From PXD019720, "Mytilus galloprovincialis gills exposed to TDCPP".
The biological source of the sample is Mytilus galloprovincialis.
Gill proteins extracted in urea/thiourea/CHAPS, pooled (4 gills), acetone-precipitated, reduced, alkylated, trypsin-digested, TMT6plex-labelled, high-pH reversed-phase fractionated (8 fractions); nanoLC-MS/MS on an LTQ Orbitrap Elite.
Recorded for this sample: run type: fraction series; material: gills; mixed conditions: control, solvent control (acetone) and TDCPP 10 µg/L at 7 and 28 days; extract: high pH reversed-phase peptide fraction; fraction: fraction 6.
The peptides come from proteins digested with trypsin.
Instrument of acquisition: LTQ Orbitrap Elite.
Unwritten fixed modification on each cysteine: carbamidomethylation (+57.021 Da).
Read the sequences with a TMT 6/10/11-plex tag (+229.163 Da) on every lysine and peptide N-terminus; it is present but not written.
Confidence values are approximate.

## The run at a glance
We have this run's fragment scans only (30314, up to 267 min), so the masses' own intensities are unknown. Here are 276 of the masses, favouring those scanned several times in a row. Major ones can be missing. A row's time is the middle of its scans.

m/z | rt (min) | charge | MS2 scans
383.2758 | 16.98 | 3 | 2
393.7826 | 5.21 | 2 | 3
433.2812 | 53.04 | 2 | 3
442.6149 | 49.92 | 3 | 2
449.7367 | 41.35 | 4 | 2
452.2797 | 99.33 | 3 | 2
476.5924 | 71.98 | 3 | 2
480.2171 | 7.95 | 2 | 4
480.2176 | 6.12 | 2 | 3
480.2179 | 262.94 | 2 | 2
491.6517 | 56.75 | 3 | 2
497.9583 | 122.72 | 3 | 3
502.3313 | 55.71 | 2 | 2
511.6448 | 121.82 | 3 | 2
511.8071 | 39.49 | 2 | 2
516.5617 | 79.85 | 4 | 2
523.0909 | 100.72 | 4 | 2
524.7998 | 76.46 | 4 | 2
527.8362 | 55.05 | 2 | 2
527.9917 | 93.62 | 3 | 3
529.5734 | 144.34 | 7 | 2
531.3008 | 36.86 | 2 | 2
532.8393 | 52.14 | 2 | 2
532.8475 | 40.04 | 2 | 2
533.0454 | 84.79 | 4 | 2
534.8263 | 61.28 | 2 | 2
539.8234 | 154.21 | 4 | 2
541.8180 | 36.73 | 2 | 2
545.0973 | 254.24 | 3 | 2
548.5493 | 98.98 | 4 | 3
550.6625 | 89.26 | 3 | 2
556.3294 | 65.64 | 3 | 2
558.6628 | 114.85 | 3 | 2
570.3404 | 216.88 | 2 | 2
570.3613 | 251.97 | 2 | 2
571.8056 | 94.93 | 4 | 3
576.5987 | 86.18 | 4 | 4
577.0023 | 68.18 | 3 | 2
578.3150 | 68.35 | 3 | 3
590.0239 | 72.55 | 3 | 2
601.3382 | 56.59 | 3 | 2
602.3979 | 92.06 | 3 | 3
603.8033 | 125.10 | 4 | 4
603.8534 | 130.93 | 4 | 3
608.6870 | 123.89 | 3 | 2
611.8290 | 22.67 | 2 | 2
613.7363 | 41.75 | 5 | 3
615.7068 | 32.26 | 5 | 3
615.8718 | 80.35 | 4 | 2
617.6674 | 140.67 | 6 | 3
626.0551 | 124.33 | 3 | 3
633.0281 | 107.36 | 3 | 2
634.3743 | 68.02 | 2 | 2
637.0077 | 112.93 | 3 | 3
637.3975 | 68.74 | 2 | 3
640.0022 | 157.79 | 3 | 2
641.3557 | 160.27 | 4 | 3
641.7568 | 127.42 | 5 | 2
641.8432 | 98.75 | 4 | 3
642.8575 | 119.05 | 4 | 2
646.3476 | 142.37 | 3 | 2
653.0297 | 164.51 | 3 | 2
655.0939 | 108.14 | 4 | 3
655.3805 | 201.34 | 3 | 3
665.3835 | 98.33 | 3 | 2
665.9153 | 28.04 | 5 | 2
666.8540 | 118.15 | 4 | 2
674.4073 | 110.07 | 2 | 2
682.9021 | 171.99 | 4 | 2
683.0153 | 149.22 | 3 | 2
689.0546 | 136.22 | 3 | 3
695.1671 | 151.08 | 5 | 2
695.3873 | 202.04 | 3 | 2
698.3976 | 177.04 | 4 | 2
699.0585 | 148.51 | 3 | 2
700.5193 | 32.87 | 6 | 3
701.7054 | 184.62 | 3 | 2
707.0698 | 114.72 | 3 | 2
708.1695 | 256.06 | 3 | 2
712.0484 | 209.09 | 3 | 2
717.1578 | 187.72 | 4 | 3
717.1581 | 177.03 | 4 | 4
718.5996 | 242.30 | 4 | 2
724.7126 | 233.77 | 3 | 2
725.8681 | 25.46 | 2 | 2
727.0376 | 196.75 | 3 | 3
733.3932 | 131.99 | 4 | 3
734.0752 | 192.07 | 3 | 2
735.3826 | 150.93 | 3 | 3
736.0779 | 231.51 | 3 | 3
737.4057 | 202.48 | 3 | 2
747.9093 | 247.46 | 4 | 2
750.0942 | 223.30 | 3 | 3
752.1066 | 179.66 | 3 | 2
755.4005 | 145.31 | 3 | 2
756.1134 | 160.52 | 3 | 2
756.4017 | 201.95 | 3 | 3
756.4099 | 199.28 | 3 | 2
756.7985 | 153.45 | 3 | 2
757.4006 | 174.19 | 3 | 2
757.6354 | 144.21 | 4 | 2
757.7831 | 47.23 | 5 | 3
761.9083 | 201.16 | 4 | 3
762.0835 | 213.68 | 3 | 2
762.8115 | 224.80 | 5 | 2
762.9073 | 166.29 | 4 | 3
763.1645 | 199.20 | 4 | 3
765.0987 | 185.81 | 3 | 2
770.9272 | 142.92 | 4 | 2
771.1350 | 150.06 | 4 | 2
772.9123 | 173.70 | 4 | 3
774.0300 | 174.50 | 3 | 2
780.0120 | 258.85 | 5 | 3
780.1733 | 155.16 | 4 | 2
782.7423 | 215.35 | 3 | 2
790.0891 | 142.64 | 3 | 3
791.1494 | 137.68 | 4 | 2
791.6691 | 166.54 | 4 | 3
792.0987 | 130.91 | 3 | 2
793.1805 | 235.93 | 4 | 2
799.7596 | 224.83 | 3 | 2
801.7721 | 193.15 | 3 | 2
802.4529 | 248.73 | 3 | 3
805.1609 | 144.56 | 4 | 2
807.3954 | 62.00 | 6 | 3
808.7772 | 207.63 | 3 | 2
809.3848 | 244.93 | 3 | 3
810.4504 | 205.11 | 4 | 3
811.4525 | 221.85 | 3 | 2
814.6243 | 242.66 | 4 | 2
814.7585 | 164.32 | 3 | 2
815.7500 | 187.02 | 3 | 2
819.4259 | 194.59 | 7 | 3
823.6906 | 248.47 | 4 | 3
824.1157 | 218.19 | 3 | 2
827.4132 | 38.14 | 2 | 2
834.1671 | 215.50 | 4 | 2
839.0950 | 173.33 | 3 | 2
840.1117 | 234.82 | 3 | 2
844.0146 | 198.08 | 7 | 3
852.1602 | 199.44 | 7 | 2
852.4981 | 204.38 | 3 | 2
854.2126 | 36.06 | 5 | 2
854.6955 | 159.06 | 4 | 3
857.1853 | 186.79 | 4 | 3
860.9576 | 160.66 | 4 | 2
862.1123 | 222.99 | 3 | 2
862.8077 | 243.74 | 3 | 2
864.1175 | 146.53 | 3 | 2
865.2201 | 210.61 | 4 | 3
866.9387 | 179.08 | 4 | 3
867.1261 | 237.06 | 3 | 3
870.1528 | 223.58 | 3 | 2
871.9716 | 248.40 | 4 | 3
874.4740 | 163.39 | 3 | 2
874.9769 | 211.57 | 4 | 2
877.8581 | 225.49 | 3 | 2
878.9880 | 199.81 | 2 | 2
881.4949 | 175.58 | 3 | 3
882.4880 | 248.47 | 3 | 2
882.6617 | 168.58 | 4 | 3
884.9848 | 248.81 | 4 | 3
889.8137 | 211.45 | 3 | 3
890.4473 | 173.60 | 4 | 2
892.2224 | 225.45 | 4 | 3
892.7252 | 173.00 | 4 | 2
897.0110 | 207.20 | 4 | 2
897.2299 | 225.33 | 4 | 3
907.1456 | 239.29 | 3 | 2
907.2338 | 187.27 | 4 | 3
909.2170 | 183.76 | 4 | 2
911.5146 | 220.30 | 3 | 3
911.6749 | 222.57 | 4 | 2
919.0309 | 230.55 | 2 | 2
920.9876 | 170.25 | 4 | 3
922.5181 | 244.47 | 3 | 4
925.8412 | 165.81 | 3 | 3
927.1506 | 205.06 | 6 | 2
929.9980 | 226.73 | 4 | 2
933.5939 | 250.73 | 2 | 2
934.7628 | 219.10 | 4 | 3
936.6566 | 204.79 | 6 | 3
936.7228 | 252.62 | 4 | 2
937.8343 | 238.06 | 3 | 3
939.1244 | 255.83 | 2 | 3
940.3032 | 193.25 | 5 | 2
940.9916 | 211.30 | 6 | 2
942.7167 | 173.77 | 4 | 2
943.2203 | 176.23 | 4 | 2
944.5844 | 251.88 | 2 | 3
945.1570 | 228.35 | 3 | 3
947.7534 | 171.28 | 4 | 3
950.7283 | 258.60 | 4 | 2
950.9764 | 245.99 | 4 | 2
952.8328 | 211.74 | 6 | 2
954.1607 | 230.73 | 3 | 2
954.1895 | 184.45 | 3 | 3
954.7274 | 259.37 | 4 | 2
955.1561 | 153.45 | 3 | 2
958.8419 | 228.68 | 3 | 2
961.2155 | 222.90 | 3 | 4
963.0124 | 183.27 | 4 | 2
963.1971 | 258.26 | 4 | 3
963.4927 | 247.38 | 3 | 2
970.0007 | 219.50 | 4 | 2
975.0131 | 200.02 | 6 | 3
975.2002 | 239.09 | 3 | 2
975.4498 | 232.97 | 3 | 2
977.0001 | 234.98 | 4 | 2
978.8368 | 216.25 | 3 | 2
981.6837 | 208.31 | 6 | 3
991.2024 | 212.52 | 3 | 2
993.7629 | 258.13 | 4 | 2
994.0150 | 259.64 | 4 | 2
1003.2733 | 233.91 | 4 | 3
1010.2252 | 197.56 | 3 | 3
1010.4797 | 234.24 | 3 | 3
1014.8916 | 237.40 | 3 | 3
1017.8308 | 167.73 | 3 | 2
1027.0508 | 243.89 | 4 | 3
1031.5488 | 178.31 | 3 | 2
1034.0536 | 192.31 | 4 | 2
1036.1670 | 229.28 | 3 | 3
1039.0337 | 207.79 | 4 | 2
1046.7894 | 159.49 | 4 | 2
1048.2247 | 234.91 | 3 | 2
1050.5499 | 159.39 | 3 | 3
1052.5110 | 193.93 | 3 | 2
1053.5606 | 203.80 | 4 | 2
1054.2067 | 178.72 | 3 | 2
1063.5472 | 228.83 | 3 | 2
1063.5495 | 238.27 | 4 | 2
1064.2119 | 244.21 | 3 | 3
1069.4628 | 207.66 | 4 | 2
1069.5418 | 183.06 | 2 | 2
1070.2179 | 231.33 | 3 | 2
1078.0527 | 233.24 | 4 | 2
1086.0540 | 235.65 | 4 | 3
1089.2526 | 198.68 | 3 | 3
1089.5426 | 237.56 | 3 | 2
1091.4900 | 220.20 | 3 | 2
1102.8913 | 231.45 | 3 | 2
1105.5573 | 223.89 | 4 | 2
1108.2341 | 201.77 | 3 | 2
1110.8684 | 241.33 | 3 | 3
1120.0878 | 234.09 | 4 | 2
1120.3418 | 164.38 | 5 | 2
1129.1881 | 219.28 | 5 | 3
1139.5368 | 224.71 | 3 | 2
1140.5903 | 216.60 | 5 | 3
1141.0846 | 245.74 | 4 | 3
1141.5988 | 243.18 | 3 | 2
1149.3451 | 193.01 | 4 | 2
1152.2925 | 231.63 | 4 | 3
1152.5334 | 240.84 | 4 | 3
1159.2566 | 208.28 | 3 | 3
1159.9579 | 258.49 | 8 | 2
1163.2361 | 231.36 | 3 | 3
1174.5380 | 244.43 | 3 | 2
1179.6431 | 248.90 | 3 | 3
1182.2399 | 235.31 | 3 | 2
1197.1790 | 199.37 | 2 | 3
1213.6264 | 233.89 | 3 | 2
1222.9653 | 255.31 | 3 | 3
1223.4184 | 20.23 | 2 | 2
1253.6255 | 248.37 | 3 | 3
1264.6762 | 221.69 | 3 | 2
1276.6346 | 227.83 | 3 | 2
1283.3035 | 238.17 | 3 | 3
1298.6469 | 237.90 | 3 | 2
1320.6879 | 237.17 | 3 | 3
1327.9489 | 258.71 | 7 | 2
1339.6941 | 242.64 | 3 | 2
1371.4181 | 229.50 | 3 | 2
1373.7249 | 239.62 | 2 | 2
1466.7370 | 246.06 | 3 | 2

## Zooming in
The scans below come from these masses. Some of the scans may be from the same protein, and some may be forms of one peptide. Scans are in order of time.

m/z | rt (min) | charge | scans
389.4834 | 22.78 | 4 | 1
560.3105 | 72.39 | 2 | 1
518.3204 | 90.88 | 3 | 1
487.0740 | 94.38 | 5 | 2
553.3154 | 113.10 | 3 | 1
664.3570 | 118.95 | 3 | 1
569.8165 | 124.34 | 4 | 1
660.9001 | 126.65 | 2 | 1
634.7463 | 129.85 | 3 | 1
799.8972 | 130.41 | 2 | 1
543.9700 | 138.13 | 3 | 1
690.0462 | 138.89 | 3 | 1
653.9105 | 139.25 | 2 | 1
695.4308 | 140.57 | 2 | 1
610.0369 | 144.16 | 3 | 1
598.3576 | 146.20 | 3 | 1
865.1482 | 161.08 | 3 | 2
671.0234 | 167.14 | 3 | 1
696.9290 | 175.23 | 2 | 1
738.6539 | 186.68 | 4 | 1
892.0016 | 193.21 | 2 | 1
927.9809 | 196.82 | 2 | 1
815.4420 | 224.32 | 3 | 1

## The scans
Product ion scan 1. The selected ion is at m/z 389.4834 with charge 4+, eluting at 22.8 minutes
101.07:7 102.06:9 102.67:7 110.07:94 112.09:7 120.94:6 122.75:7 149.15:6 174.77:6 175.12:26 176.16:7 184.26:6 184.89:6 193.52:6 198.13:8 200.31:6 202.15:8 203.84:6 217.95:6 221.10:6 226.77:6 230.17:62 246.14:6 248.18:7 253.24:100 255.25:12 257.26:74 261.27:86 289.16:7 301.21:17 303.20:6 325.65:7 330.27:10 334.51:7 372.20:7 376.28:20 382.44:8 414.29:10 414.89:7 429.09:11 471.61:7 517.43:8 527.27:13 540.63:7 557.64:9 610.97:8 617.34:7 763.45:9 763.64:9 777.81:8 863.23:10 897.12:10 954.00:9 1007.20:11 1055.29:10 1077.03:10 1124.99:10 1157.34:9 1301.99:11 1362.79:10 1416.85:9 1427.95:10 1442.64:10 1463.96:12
Ranked matches: {"ALKQEHTNR": "98%"}
Interpreted peaks:
- y1, 175.12
- y2, 289.16
- y4, 527.27
- b1, 301.21
- b2, 414.29
- y3-H2O, 372.20
- b8-H2O, 1362.79
- immonium Q, 101.07
- immonium E, 102.06
- immonium H, 110.07
- immonium R-NH3, 112.09
- intact tag, 230.17

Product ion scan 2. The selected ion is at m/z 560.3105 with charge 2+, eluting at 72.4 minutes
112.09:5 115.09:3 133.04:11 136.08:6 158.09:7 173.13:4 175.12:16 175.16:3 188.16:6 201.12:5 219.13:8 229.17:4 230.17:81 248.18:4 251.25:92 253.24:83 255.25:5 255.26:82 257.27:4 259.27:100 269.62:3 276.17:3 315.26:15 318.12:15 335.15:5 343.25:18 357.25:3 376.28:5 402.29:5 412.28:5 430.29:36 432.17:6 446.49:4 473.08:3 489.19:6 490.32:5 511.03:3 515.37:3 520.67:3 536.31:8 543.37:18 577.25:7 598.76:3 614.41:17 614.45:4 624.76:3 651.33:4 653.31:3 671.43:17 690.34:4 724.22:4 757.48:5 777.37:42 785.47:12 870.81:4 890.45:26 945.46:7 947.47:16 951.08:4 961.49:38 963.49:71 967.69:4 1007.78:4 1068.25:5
Ranked matches: {"LSIAGNCR": "99%"}
Interpreted peaks:
- y1, 175.12
- y2, 335.15
- y5, 577.25
- y6, 690.34
- y7, 777.37
- b1, 343.25
- b2, 430.29
- b3, 543.37
- b4, 614.41
- b5, 671.43
- b6, 785.47
- y1-NH3, 158.09
- y2-NH3, 318.12
- y3-NH3, 432.17
- y4-NH3, 489.19
- b2-H2O, 412.28
- a1, 315.26
- a2, 402.29
- a3, 515.37
- a6, 757.48
- immonium R-NH3, 112.09
- immonium C(cam), 133.04
- intact tag, 230.17

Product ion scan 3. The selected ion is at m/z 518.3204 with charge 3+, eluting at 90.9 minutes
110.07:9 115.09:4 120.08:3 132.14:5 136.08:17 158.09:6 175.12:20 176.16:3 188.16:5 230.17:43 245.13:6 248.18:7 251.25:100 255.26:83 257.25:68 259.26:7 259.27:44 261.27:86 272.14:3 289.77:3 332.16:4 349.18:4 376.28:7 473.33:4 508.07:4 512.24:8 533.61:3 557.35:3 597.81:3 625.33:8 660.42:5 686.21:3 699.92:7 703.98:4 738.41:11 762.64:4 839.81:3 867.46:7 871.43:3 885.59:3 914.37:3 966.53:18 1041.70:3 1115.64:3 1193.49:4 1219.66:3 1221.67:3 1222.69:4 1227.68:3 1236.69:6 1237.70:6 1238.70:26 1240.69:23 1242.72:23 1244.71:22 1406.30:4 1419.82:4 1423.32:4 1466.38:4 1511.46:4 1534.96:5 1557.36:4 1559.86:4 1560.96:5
Ranked matches: {"KVEILYSSR": "90%"}
Interpreted peaks:
- y1, 175.12
- y3, 349.18
- y4, 512.24
- y5, 625.33
- y6, 738.41
- y7, 867.46
- y8, 966.53
- b5, 1041.70
- y1-NH3, 158.09
- y2-NH3, 245.13
- y3-NH3, 332.16
- immonium Y, 136.08
- intact tag, 230.17

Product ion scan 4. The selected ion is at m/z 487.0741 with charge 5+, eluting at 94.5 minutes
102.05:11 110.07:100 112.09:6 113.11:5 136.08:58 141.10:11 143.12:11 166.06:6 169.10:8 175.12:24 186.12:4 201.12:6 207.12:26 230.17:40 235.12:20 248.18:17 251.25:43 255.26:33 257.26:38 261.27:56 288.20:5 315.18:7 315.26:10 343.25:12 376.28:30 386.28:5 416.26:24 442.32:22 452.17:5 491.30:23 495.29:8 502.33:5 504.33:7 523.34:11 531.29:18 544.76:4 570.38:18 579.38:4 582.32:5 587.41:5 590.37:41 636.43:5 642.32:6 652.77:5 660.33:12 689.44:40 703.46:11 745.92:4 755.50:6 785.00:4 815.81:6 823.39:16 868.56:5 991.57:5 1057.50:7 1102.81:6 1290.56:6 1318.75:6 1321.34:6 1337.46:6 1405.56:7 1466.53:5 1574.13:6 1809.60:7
Ranked matches: {"LTTLRPIVNHPHYEDAGLR": "99%"}
Interpreted peaks:
- y1, 175.12
- y2, 288.20
- y4, 416.26
- y5, 531.29
- y6, 660.33
- y7, 823.39
- y9, 1057.50
- b1, 343.25
- b11 3+, 491.30
- y6-H2O, 642.32
- a1, 315.26
- immonium E, 102.05
- immonium H, 110.07
- immonium R-NH3, 112.09
- immonium Y, 136.08
- intact tag, 230.17

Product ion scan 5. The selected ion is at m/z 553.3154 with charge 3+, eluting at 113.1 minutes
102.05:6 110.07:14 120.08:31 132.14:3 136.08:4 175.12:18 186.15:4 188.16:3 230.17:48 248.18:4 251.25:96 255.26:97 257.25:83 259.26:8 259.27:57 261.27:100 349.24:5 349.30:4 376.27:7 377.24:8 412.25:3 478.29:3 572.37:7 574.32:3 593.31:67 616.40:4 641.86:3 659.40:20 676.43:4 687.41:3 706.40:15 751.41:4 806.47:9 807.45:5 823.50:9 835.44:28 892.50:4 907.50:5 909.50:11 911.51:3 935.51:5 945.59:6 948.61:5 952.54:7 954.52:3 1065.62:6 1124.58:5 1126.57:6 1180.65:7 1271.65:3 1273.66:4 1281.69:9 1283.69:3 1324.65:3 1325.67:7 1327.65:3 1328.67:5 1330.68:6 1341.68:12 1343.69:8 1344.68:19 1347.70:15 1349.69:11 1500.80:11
Ranked matches: {"FTDIEFSGKR": "99%"}
Interpreted peaks:
- y1, 175.12
- y4, 676.43
- y5, 823.50
- y5 2+, 412.25
- y6, 952.54
- y7, 1065.62
- y8, 1180.65
- y9, 1281.69
- b1, 377.24
- b2, 478.29
- b3, 593.31
- b4, 706.40
- b5, 835.44
- b8, 1126.57
- y3-NH3, 572.37
- y4-NH3, 659.40
- y5-NH3, 806.47
- y6-NH3, 935.51
- a1, 349.24
- a5, 807.45
- immonium E, 102.05
- immonium F, 120.08
- intact tag, 230.17

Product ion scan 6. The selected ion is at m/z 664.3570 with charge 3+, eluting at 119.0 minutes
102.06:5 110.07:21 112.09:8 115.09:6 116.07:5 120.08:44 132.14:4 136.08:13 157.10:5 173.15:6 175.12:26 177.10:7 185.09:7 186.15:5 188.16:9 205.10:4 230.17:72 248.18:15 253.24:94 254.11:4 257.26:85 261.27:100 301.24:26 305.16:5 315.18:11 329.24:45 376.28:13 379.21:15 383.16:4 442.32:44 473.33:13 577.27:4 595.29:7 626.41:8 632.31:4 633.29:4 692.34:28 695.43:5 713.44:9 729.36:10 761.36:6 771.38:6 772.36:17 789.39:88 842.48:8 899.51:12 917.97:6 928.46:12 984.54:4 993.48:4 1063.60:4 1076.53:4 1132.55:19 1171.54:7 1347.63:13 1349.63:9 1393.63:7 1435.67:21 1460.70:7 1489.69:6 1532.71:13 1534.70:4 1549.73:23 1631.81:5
Ranked matches: {"VIPSSEGFRPPSEGFR": "99%"}
Interpreted peaks:
- y1, 175.12
- y3, 379.21
- y5, 595.29
- y6, 692.34
- y7, 789.39
- y14, 1549.73
- b1, 329.24
- b2, 442.32
- b4, 626.41
- b5, 713.44
- b6, 842.48
- b7, 899.51
- y2-NH3, 305.16
- y5-H2O, 577.27
- y7-H2O, 771.38
- y7-NH3, 772.36
- y8-NH3, 928.46
- y10-NH3, 1132.55
- y13-NH3, 1435.67
- y14-NH3, 1532.71
- b5-H2O, 695.43
- a1, 301.24
- internal PS-CO, 157.10
- internal GF-CO, 177.10
- internal PS, 185.09
- internal GF, 205.10
- immonium E, 102.06
- immonium R-NH3, 112.09
- immonium F, 120.08
- intact tag, 230.17

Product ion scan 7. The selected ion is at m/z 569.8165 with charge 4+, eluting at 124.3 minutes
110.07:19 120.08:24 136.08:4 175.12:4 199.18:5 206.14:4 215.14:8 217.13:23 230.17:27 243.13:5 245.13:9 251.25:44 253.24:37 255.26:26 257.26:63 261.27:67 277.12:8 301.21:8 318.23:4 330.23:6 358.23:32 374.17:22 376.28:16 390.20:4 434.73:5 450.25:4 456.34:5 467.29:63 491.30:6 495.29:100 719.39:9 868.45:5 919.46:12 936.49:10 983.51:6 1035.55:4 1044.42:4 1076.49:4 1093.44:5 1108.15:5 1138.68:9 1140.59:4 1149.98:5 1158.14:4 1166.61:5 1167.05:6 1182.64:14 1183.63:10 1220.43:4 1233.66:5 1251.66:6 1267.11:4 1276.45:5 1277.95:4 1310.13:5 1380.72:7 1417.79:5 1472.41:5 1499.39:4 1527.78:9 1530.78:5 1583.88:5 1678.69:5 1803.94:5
Ranked matches: {"AGHPFEIIFVSSDRDK": "99%"}
Interpreted peaks:
- y1, 376.28
- y2, 491.30
- y6, 936.49
- y8, 1182.64
- b1, 301.21
- b2, 358.23
- b3, 495.29
- b6, 868.45
- b6 2+, 434.73
- y6-NH3, 919.46
- a2, 330.23
- a3, 467.29
- internal PFE, 374.17
- internal FEI, 390.20
- immonium H, 110.07
- immonium F, 120.08
- intact tag, 230.17

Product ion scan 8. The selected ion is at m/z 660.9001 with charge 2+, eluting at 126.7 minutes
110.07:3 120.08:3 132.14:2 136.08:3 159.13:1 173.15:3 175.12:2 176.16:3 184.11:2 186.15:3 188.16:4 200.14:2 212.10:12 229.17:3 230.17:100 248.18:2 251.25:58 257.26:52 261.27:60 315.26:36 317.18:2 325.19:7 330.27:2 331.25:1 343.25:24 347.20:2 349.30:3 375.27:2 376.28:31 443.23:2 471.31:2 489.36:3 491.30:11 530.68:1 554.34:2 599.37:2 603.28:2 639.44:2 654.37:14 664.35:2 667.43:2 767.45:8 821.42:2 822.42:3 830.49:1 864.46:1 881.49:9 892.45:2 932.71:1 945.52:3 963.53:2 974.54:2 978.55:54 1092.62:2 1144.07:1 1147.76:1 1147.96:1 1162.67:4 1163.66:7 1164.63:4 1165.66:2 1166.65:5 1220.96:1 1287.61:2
Ranked matches: {"IPNLYDK": "99%"}
Interpreted peaks:
- y1, 376.28
- y2, 491.30
- y3, 654.37
- y4, 767.45
- y5, 881.49
- y6, 978.55
- b1, 343.25
- b3, 554.34
- b4, 667.43
- b5, 830.49
- b6, 945.52
- y5-NH3, 864.46
- a1, 315.26
- a4, 639.44
- internal PNL, 325.19
- internal PNLYD, 603.28
- immonium Y, 136.08
- intact tag, 230.17

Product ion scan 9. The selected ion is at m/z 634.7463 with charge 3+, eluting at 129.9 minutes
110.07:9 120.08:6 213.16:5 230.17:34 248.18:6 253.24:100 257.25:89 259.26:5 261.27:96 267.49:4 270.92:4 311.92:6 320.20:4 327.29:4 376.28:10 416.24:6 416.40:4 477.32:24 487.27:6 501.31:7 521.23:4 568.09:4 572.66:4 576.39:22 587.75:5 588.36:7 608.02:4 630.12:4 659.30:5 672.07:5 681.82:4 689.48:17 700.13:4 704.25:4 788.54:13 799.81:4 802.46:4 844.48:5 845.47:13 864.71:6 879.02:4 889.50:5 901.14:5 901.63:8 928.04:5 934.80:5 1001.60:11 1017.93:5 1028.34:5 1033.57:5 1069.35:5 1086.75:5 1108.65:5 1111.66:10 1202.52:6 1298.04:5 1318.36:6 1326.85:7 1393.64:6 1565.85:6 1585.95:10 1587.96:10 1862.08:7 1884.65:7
Ranked matches: {"LEKGDIVLVTK": "99%"}
Interpreted peaks:
- y1, 376.28
- y2, 477.32
- y3, 576.39
- y4, 689.48
- y5, 788.54
- y6, 901.63
- b5, 1001.60
- b5 2+, 501.31
- b8, 1326.85
- intact tag, 230.17

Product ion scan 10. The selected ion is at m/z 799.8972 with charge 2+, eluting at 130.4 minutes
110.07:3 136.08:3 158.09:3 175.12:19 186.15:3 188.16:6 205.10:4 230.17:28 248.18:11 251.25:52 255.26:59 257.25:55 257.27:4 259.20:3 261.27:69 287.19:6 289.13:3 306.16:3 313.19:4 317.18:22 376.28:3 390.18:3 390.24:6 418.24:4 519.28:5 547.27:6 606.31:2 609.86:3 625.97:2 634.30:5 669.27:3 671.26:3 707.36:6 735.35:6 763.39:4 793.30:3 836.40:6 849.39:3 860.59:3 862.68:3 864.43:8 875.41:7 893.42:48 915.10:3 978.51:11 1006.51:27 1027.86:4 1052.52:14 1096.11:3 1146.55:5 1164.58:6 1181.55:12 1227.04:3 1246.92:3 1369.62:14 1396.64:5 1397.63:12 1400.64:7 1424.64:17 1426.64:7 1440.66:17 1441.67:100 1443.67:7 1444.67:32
Ranked matches: {"GMESTTGIWTMR": "99%"}
Interpreted peaks:
- y1, 175.12
- y2, 306.16
- y6, 763.39
- y7, 864.43
- y9, 1052.52
- y10, 1181.55
- b1, 287.19
- b2, 418.24
- b3, 547.27
- b4, 634.30
- b5, 735.35
- b6, 836.40
- b7, 893.42
- b8, 1006.51
- y1-NH3, 158.09
- y2-NH3, 289.13
- y3-NH3, 390.18
- b7-H2O, 875.41
- a1, 259.20
- a2, 390.24
- a3, 519.28
- a4, 606.31
- a5, 707.36
- a8, 978.51
- intact tag, 230.17

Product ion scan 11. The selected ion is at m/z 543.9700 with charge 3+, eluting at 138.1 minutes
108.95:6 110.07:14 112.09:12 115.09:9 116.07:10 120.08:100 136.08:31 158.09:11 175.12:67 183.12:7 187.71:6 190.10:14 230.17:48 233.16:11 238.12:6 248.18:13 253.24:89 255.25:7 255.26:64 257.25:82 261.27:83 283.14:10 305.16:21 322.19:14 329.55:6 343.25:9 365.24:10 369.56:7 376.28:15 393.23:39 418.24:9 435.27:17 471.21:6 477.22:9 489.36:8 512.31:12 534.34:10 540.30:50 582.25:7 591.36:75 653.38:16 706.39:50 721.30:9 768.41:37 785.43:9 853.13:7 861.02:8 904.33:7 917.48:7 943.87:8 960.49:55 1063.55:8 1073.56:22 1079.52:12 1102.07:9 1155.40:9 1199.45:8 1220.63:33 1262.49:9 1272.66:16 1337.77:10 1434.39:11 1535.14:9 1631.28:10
Ranked matches: {"YFIDRDGVLFR": "99%"}
Interpreted peaks:
- y1, 175.12
- y2, 322.19
- y3, 435.27
- y4, 534.34
- y5, 591.36
- y6, 706.39
- b1, 393.23
- b2, 540.30
- b3, 653.38
- b4, 768.41
- y1-NH3, 158.09
- y2-NH3, 305.16
- y3-NH3, 418.24
- y8-NH3, 960.49
- y9-NH3, 1073.56
- y10-NH3, 1220.63
- a1, 365.24
- a2, 512.31
- immonium R-NH3, 112.09
- immonium F, 120.08
- immonium Y, 136.08
- intact tag, 230.17

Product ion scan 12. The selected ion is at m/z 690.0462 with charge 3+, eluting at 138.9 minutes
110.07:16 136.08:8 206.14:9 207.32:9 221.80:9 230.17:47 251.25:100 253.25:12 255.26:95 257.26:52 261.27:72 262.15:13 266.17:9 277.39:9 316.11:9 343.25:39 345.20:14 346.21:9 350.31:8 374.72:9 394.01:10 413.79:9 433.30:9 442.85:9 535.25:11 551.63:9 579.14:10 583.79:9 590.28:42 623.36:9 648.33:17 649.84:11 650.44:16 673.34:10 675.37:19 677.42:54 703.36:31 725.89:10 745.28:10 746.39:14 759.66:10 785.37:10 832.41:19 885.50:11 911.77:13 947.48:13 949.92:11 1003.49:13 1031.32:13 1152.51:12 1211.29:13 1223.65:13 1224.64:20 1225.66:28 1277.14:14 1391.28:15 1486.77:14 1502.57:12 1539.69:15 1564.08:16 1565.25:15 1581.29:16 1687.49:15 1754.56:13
Ranked matches: {"IPPIANSNSLSPISGESR": "75%"}
Interpreted peaks:
- y2, 262.15
- y5, 535.25
- y6, 648.33
- y8, 832.41
- b1, 343.25
- b4, 650.44
- intact tag, 230.17
Looks chimeric with: DMNLPFGK [z=2] - y2 433.30, b3 590.28, y4 677.42, b4 703.36, b6 947.48

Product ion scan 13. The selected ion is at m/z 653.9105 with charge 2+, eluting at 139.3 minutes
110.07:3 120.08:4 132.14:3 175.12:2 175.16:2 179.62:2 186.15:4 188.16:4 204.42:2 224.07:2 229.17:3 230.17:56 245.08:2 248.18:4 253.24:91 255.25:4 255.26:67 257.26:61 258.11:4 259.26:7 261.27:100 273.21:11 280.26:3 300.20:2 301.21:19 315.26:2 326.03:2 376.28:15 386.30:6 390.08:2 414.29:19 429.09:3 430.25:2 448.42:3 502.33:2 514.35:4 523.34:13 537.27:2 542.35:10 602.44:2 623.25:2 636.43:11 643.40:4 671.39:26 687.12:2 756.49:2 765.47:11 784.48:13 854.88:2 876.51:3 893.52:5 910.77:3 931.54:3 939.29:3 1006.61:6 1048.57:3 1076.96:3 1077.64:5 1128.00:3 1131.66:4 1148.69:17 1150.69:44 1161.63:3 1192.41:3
Ranked matches: {"ALQEIFK": "65%", "ALQEFIK": "10%"}
These differ by one swap of neighbours.
Interpreted peaks, taking the likeliest candidate:
- y1, 376.28
- y2, 523.34
- y3, 636.43
- y4, 765.47
- y5, 893.52
- y6, 1006.61
- b1, 301.21
- b2, 414.29
- b3, 542.35
- b4, 671.39
- b5, 784.48
- b6, 931.54
- y5-NH3, 876.51
- a1, 273.21
- a2, 386.30
- a3, 514.35
- a4, 643.40
- a5, 756.49
- immonium F, 120.08
- intact tag, 230.17

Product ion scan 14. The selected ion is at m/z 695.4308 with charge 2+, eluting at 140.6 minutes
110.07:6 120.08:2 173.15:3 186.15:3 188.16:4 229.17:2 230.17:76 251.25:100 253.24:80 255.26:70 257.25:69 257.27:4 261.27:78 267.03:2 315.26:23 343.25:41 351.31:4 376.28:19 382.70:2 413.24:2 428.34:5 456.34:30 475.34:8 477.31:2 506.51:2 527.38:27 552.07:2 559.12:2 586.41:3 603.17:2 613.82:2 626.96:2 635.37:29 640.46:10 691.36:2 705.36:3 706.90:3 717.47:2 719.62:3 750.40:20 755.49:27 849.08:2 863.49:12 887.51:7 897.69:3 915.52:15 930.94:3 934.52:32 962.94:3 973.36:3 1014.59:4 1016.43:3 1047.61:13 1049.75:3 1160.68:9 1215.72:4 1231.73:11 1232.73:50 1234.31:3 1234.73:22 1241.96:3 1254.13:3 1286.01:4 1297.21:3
Ranked matches: {"LIALDCVK": "99%"}
Interpreted peaks:
- y1, 376.28
- y2, 475.34
- y3, 635.37
- y4, 750.40
- y5, 863.49
- y6, 934.52
- y7, 1047.61
- b1, 343.25
- b2, 456.34
- b3, 527.38
- b4, 640.46
- b5, 755.49
- b6, 915.52
- b7, 1014.59
- a1, 315.26
- a2, 428.34
- internal IALD, 413.24
- intact tag, 230.17

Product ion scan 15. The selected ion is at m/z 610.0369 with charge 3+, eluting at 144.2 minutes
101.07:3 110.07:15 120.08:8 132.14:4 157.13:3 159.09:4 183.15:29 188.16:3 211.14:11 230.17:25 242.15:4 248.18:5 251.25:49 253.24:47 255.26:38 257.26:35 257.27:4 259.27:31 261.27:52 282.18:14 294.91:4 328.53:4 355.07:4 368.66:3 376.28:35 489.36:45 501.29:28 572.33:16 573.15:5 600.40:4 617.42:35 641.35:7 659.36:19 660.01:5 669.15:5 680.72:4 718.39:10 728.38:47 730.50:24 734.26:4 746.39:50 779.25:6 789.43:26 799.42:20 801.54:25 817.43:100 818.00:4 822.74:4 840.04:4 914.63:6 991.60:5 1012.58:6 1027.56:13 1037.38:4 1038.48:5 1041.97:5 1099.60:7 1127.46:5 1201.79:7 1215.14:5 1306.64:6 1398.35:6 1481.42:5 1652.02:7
Ranked matches: {"GVDASSAPIALQLK": "99%"}
Interpreted peaks:
- y1, 376.28
- y2, 489.36
- y3, 617.42
- y4, 730.50
- y5, 801.54
- y6, 914.63
- b3, 501.29
- b4, 572.33
- b5, 659.36
- b6, 746.39
- b7, 817.43
- b9, 1027.56
- y3-NH3, 600.40
- b5-H2O, 641.35
- b6-H2O, 728.38
- b7-H2O, 799.42
- a6, 718.39
- a7, 789.43
- internal PI-CO, 183.15
- internal PI, 211.14
- internal LQ, 242.15
- internal API, 282.18
- immonium Q, 101.07
- intact tag, 230.17

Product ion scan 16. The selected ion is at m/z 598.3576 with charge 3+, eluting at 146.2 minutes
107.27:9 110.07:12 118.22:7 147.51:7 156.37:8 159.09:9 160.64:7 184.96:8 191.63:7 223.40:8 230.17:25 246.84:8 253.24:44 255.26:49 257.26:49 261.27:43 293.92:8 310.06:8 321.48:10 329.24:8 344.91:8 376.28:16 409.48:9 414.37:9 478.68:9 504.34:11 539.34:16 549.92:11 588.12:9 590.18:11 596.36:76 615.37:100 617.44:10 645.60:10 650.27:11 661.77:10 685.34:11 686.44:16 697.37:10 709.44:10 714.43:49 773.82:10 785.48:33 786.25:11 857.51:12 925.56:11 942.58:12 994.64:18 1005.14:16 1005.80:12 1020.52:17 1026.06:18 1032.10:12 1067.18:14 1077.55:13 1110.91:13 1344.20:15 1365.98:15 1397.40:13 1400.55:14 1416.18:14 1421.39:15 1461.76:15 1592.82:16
Ranked matches: {"VASQVAALDIGYK": "99%"}
Interpreted peaks:
- y1, 376.28
- y2, 539.34
- y3, 596.36
- y4, 709.44
- b1, 329.24
- b4, 615.37
- b5, 714.43
- b6, 785.48
- a5, 686.44
- intact tag, 230.17

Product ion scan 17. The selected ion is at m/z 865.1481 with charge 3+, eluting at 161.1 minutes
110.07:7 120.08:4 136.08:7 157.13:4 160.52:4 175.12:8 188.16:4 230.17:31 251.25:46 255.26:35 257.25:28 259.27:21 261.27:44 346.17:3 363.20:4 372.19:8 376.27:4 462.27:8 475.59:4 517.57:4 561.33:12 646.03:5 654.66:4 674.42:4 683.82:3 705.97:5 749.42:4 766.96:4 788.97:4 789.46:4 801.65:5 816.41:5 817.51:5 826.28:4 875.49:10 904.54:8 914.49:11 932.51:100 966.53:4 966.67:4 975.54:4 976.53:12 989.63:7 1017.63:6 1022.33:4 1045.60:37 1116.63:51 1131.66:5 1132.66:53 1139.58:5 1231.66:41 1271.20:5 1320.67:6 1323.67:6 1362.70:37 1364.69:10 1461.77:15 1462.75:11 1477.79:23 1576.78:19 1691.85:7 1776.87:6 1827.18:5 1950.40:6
Ranked matches: {"KTESIDVMDAIGSNIVVSTR": "99%"}
Interpreted peaks:
- y1, 175.12
- y3, 363.20
- y4, 462.27
- y5, 561.33
- y6, 674.42
- y8, 875.49
- y9, 932.51
- y10, 1045.60
- y11, 1116.63
- y12, 1231.66
- y13, 1362.70
- y14, 1461.77
- y15, 1576.78
- b3, 817.51
- b4, 904.54
- b5, 1017.63
- b6, 1132.66
- b9, 1477.79
- y3-NH3, 346.17
- y9-H2O, 914.49
- a5, 989.63
- internal IGSN, 372.19
- intact tag, 230.17

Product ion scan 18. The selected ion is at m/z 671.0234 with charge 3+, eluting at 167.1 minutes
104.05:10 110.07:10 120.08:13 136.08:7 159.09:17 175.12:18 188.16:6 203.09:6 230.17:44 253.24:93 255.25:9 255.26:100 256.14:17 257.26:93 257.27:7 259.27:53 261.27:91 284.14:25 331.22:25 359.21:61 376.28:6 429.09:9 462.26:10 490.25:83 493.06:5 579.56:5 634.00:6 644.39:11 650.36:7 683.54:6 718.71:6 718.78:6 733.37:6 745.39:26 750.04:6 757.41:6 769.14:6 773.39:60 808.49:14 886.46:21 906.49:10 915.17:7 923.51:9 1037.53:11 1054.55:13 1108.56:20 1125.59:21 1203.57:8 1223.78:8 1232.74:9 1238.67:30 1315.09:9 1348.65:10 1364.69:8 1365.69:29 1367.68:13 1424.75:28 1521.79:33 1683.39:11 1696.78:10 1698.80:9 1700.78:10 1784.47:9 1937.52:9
Ranked matches: {"EMPWLAMDFEKR": "99%"}
Interpreted peaks:
- y1, 175.12
- y3 2+, 331.22
- y4, 808.49
- y5, 923.51
- y5 2+, 462.26
- y6, 1054.55
- y7, 1125.59
- y8, 1238.67
- y9, 1424.75
- y10, 1521.79
- b1, 359.21
- b2, 490.25
- b4, 773.39
- b5, 886.46
- b8, 1203.57
- y3-NH3, 644.39
- y5-NH3, 906.49
- y6-NH3, 1037.53
- y7-NH3, 1108.56
- a4, 745.39
- immonium M, 104.05
- immonium F, 120.08
- immonium W, 159.09
- intact tag, 230.17

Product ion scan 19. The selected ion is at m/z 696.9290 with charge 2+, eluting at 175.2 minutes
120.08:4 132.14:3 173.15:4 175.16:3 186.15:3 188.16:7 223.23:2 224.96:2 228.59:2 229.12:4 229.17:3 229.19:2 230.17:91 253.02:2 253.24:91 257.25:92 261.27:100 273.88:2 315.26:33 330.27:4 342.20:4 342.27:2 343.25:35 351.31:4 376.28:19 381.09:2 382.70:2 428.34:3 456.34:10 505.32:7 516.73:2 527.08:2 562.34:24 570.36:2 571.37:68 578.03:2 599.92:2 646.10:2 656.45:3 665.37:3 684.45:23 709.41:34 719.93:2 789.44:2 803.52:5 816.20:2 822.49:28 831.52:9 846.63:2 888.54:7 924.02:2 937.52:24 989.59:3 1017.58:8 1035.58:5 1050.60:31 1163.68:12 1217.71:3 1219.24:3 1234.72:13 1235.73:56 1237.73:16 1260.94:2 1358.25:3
Ranked matches: {"IIDLFGEK": "99%"}
Interpreted peaks:
- y1, 376.28
- y2, 505.32
- y3, 562.34
- y4, 709.41
- y5, 822.49
- y6, 937.52
- y7, 1050.60
- b1, 343.25
- b2, 456.34
- b3, 571.37
- b4, 684.45
- b5, 831.52
- b6, 888.54
- b7, 1017.58
- a1, 315.26
- a2, 428.34
- a4, 656.45
- a5, 803.52
- a7, 989.59
- internal IDL, 342.20
- immonium F, 120.08
- intact tag, 230.17

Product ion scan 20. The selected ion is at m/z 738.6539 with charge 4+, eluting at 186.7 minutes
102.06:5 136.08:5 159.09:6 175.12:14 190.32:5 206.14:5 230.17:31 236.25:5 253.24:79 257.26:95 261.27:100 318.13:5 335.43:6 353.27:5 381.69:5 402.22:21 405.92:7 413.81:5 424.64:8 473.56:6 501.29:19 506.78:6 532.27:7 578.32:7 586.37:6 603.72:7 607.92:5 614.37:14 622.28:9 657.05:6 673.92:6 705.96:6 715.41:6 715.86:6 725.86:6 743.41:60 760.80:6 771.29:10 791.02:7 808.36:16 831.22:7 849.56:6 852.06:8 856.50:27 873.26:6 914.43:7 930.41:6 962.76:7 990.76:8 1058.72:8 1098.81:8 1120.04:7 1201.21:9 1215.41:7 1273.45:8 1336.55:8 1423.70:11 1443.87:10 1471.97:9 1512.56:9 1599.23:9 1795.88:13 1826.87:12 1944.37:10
Ranked matches: {"GDVLELISKDEKEWWTCR": "99%"}
Interpreted peaks:
- y1, 175.12
- y4, 622.28
- y5, 808.36
- y8, 1423.70
- b2, 402.22
- b3, 501.29
- b4, 614.37
- b5, 743.41
- b6, 856.50
- b13 3+, 715.41
- y2-NH3, 318.13
- a4, 586.37
- immonium E, 102.06
- immonium W, 159.09
- intact tag, 230.17

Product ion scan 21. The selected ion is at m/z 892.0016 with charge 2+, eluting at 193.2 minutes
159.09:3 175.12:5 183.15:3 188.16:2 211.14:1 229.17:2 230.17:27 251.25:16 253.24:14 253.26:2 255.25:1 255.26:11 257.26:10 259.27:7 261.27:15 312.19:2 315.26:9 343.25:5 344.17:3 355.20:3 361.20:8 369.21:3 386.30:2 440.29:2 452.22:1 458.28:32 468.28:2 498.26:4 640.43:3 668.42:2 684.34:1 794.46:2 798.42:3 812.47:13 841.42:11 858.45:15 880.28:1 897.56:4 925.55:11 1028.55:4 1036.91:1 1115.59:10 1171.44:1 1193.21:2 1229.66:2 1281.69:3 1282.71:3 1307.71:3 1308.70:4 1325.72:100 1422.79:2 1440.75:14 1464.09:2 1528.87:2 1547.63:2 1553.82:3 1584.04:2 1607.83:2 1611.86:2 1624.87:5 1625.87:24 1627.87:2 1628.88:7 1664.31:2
Ranked matches: {"IDPLSGIPLTGEWR": "99%"}
Interpreted peaks:
- y1, 175.12
- y2, 361.20
- y7, 858.45
- y9, 1028.55
- y10, 1115.59
- y12, 1325.72
- y13, 1440.75
- b1, 343.25
- b2, 458.28
- b4, 668.42
- b6, 812.47
- b7, 925.55
- y2-NH3, 344.17
- y7-NH3, 841.42
- y12-H2O, 1307.71
- y12-NH3, 1308.70
- b6-H2O, 794.46
- a1, 315.26
- a4, 640.43
- a7, 897.56
- internal PL-CO, 183.15
- internal PL, 211.14
- internal PLT, 312.19
- internal PLSG, 355.20
- internal PLTG, 369.21
- internal PLSGI, 468.28
- internal PLTGE, 498.26
- internal PLTGEW, 684.34
- immonium W, 159.09
- intact tag, 230.17

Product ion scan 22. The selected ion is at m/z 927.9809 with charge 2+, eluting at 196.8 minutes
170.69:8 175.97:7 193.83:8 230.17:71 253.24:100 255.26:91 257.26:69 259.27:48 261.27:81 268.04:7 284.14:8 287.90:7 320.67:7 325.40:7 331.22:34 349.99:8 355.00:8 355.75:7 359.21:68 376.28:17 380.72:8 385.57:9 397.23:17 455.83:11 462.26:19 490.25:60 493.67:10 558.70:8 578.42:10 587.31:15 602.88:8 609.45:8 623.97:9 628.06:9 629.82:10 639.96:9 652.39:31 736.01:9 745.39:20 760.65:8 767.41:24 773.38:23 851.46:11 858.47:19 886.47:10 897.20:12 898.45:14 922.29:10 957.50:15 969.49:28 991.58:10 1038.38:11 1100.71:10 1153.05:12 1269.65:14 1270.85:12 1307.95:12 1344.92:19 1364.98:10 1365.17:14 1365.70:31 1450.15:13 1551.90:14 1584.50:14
Compared with scan 18, the neutral mass is about 156.10 Da lighter. The peaks in common include scan 18's b1, b2, b4 and b5. Shifted by that mass: scan 18's y4 to 652.39 (y3 here), y5 to 767.41 (y4 here), y6 to 898.45 (y5 here), y7 to 969.49 (y6 here), y10 to 1365.70 (y9 here).
Ranked matches: {"EMPWLAMDFEK": "99%"}
Interpreted peaks:
- y1, 376.28
- y3, 652.39
- y4, 767.41
- y5, 898.45
- y6, 969.49
- y9, 1365.70
- b1, 359.21
- b2, 490.25
- b3, 587.31
- b4, 773.38
- b5, 886.47
- b6, 957.50
- a1, 331.22
- a2, 462.26
- a4, 745.39
- a5, 858.47
- internal PWL, 397.23
- intact tag, 230.17

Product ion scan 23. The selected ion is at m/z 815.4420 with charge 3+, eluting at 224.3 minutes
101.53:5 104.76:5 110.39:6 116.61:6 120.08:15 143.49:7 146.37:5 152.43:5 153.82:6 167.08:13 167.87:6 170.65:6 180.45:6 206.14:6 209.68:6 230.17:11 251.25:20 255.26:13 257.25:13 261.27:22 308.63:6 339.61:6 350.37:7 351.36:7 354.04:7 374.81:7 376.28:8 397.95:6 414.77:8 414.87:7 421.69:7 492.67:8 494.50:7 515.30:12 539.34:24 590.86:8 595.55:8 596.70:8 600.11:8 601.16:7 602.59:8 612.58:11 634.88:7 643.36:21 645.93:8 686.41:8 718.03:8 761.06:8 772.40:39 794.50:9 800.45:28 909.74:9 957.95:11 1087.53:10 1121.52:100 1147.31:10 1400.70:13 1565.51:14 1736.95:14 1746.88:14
Ranked matches: {"IGDQEFSDIPSLLNFYK": "99%"}
Interpreted peaks:
- y1, 376.28
- y2, 539.34
- y3, 686.41
- y4, 800.45
- b3, 515.30
- b4, 643.36
- b5, 772.40
- b8, 1121.52
- b11-H2O, 1400.70
- immonium F, 120.08
- intact tag, 230.17

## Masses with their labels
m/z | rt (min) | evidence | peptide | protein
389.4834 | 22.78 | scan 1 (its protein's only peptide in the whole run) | ALKQEHTNR | Transcriptional repressor p66 coiled-coil MBD2-interaction domain-containing protein (A0A8B6DHK7) (rests on one peptide)
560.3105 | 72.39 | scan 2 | LSIAGNCR | NADH-ubiquinone oxidoreductase 75 kDa subunit, mitochondrial (A0A8B6H6W6)
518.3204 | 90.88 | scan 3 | KVEILYSSR | DUF4476 domain-containing protein (A0A8B6H7A5)
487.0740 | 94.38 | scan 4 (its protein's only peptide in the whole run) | LTTLRPIVNHPHYEDAGLR | Uncharacterized protein (A0A8B6EHV2) (rests on one peptide)
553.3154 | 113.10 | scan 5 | FTDIEFSGKR | NADH-ubiquinone oxidoreductase 75 kDa subunit, mitochondrial (A0A8B6H6W6)
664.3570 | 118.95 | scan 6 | VIPSSEGFRPPSEGFR | Epidermal growth factor receptor kinase substrate 8 (A0A8B6GL66)
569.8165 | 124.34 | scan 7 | AGHPFEIIFVSSDRDK | protein-disulfide reductase (A0A8B6C4N8)
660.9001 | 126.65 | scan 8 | IPNLYDK | Proto-oncogene C-crk (A0A8B6EKI7)
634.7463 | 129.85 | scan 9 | LEKGDIVLVTK | Proto-oncogene C-crk (A0A8B6EKI7)
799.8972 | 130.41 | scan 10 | GMESTTGIWTMR | Epidermal growth factor receptor kinase substrate 8 (A0A8B6GL66)
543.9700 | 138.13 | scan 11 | YFIDRDGVLFR | BTB domain-containing protein (A0A8B6D188)
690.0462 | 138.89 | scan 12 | IPPIANSNSLSPISGESR (uncertain) | BTB domain-containing protein (A0A8B6D188), if the peptide is right
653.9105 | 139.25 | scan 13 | ALQEIFK (uncertain) | -
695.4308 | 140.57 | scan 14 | LIALDCVK | DUF4476 domain-containing protein (A0A8B6H7A5)
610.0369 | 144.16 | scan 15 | GVDASSAPIALQLK | Cadherin-like beta-sandwich-like domain-containing protein (A0A8B6DQ01)
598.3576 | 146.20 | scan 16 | VASQVAALDIGYK | NADH-ubiquinone oxidoreductase 75 kDa subunit, mitochondrial (A0A8B6H6W6)
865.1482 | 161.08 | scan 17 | KTESIDVMDAIGSNIVVSTR | NADH-ubiquinone oxidoreductase 75 kDa subunit, mitochondrial (A0A8B6H6W6)
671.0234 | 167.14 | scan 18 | EMPWLAMDFEKR | protein-disulfide reductase (A0A8B6C4N8)
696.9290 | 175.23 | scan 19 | IIDLFGEK | protein-disulfide reductase (A0A8B6C4N8)
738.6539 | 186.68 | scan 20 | GDVLELISKDEKEWWTCR | Proto-oncogene C-crk (A0A8B6EKI7)
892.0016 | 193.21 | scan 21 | IDPLSGIPLTGEWR | Cadherin-like beta-sandwich-like domain-containing protein (A0A8B6DQ01)
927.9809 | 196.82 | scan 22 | EMPWLAMDFEK | protein-disulfide reductase (A0A8B6C4N8)
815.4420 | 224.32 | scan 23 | IGDQEFSDIPSLLNFYK | Proto-oncogene C-crk (A0A8B6EKI7)

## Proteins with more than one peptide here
- Scans 2, 5, 16 and 17: 4 peptides of NADH-ubiquinone oxidoreductase 75 kDa subunit, mitochondrial (MGAL_10B061494, A0A8B6H6W6). These scans cover residues 105-112, 243-252, 341-360 and 613-625 of its 816 residues.
- Scans 3 and 14: 2 peptides of DUF4476 domain-containing protein (MGAL_10B066560, A0A8B6H7A5). These scans cover residues 28-36 and 90-97 of its 258 residues.
- Scans 6 and 10: 2 peptides of Epidermal growth factor receptor kinase substrate 8 (MGAL_10B049922, A0A8B6GL66). These scans cover residues 82-93 and 238-253 of its 759 residues.
- Scans 7, 18, 19 and 22: 4 peptides of protein-disulfide reductase (MGAL_10B069306, A0A8B6C4N8). These scans cover residues 4-11, 60-75 and 230-241 of its 459 residues.
- Scans 8, 9, 20 and 23: 4 peptides of Proto-oncogene C-crk (MGAL_10B014423, A0A8B6EKI7). These scans cover residues 77-93, 130-147, 207-213 and 218-228 of its 391 residues.
- Scans 15 and 21: 2 peptides of Cadherin-like beta-sandwich-like domain-containing protein (MGAL_10B076900, A0A8B6DQ01). These scans cover residues 242-255 and 444-457 of its 1095 residues.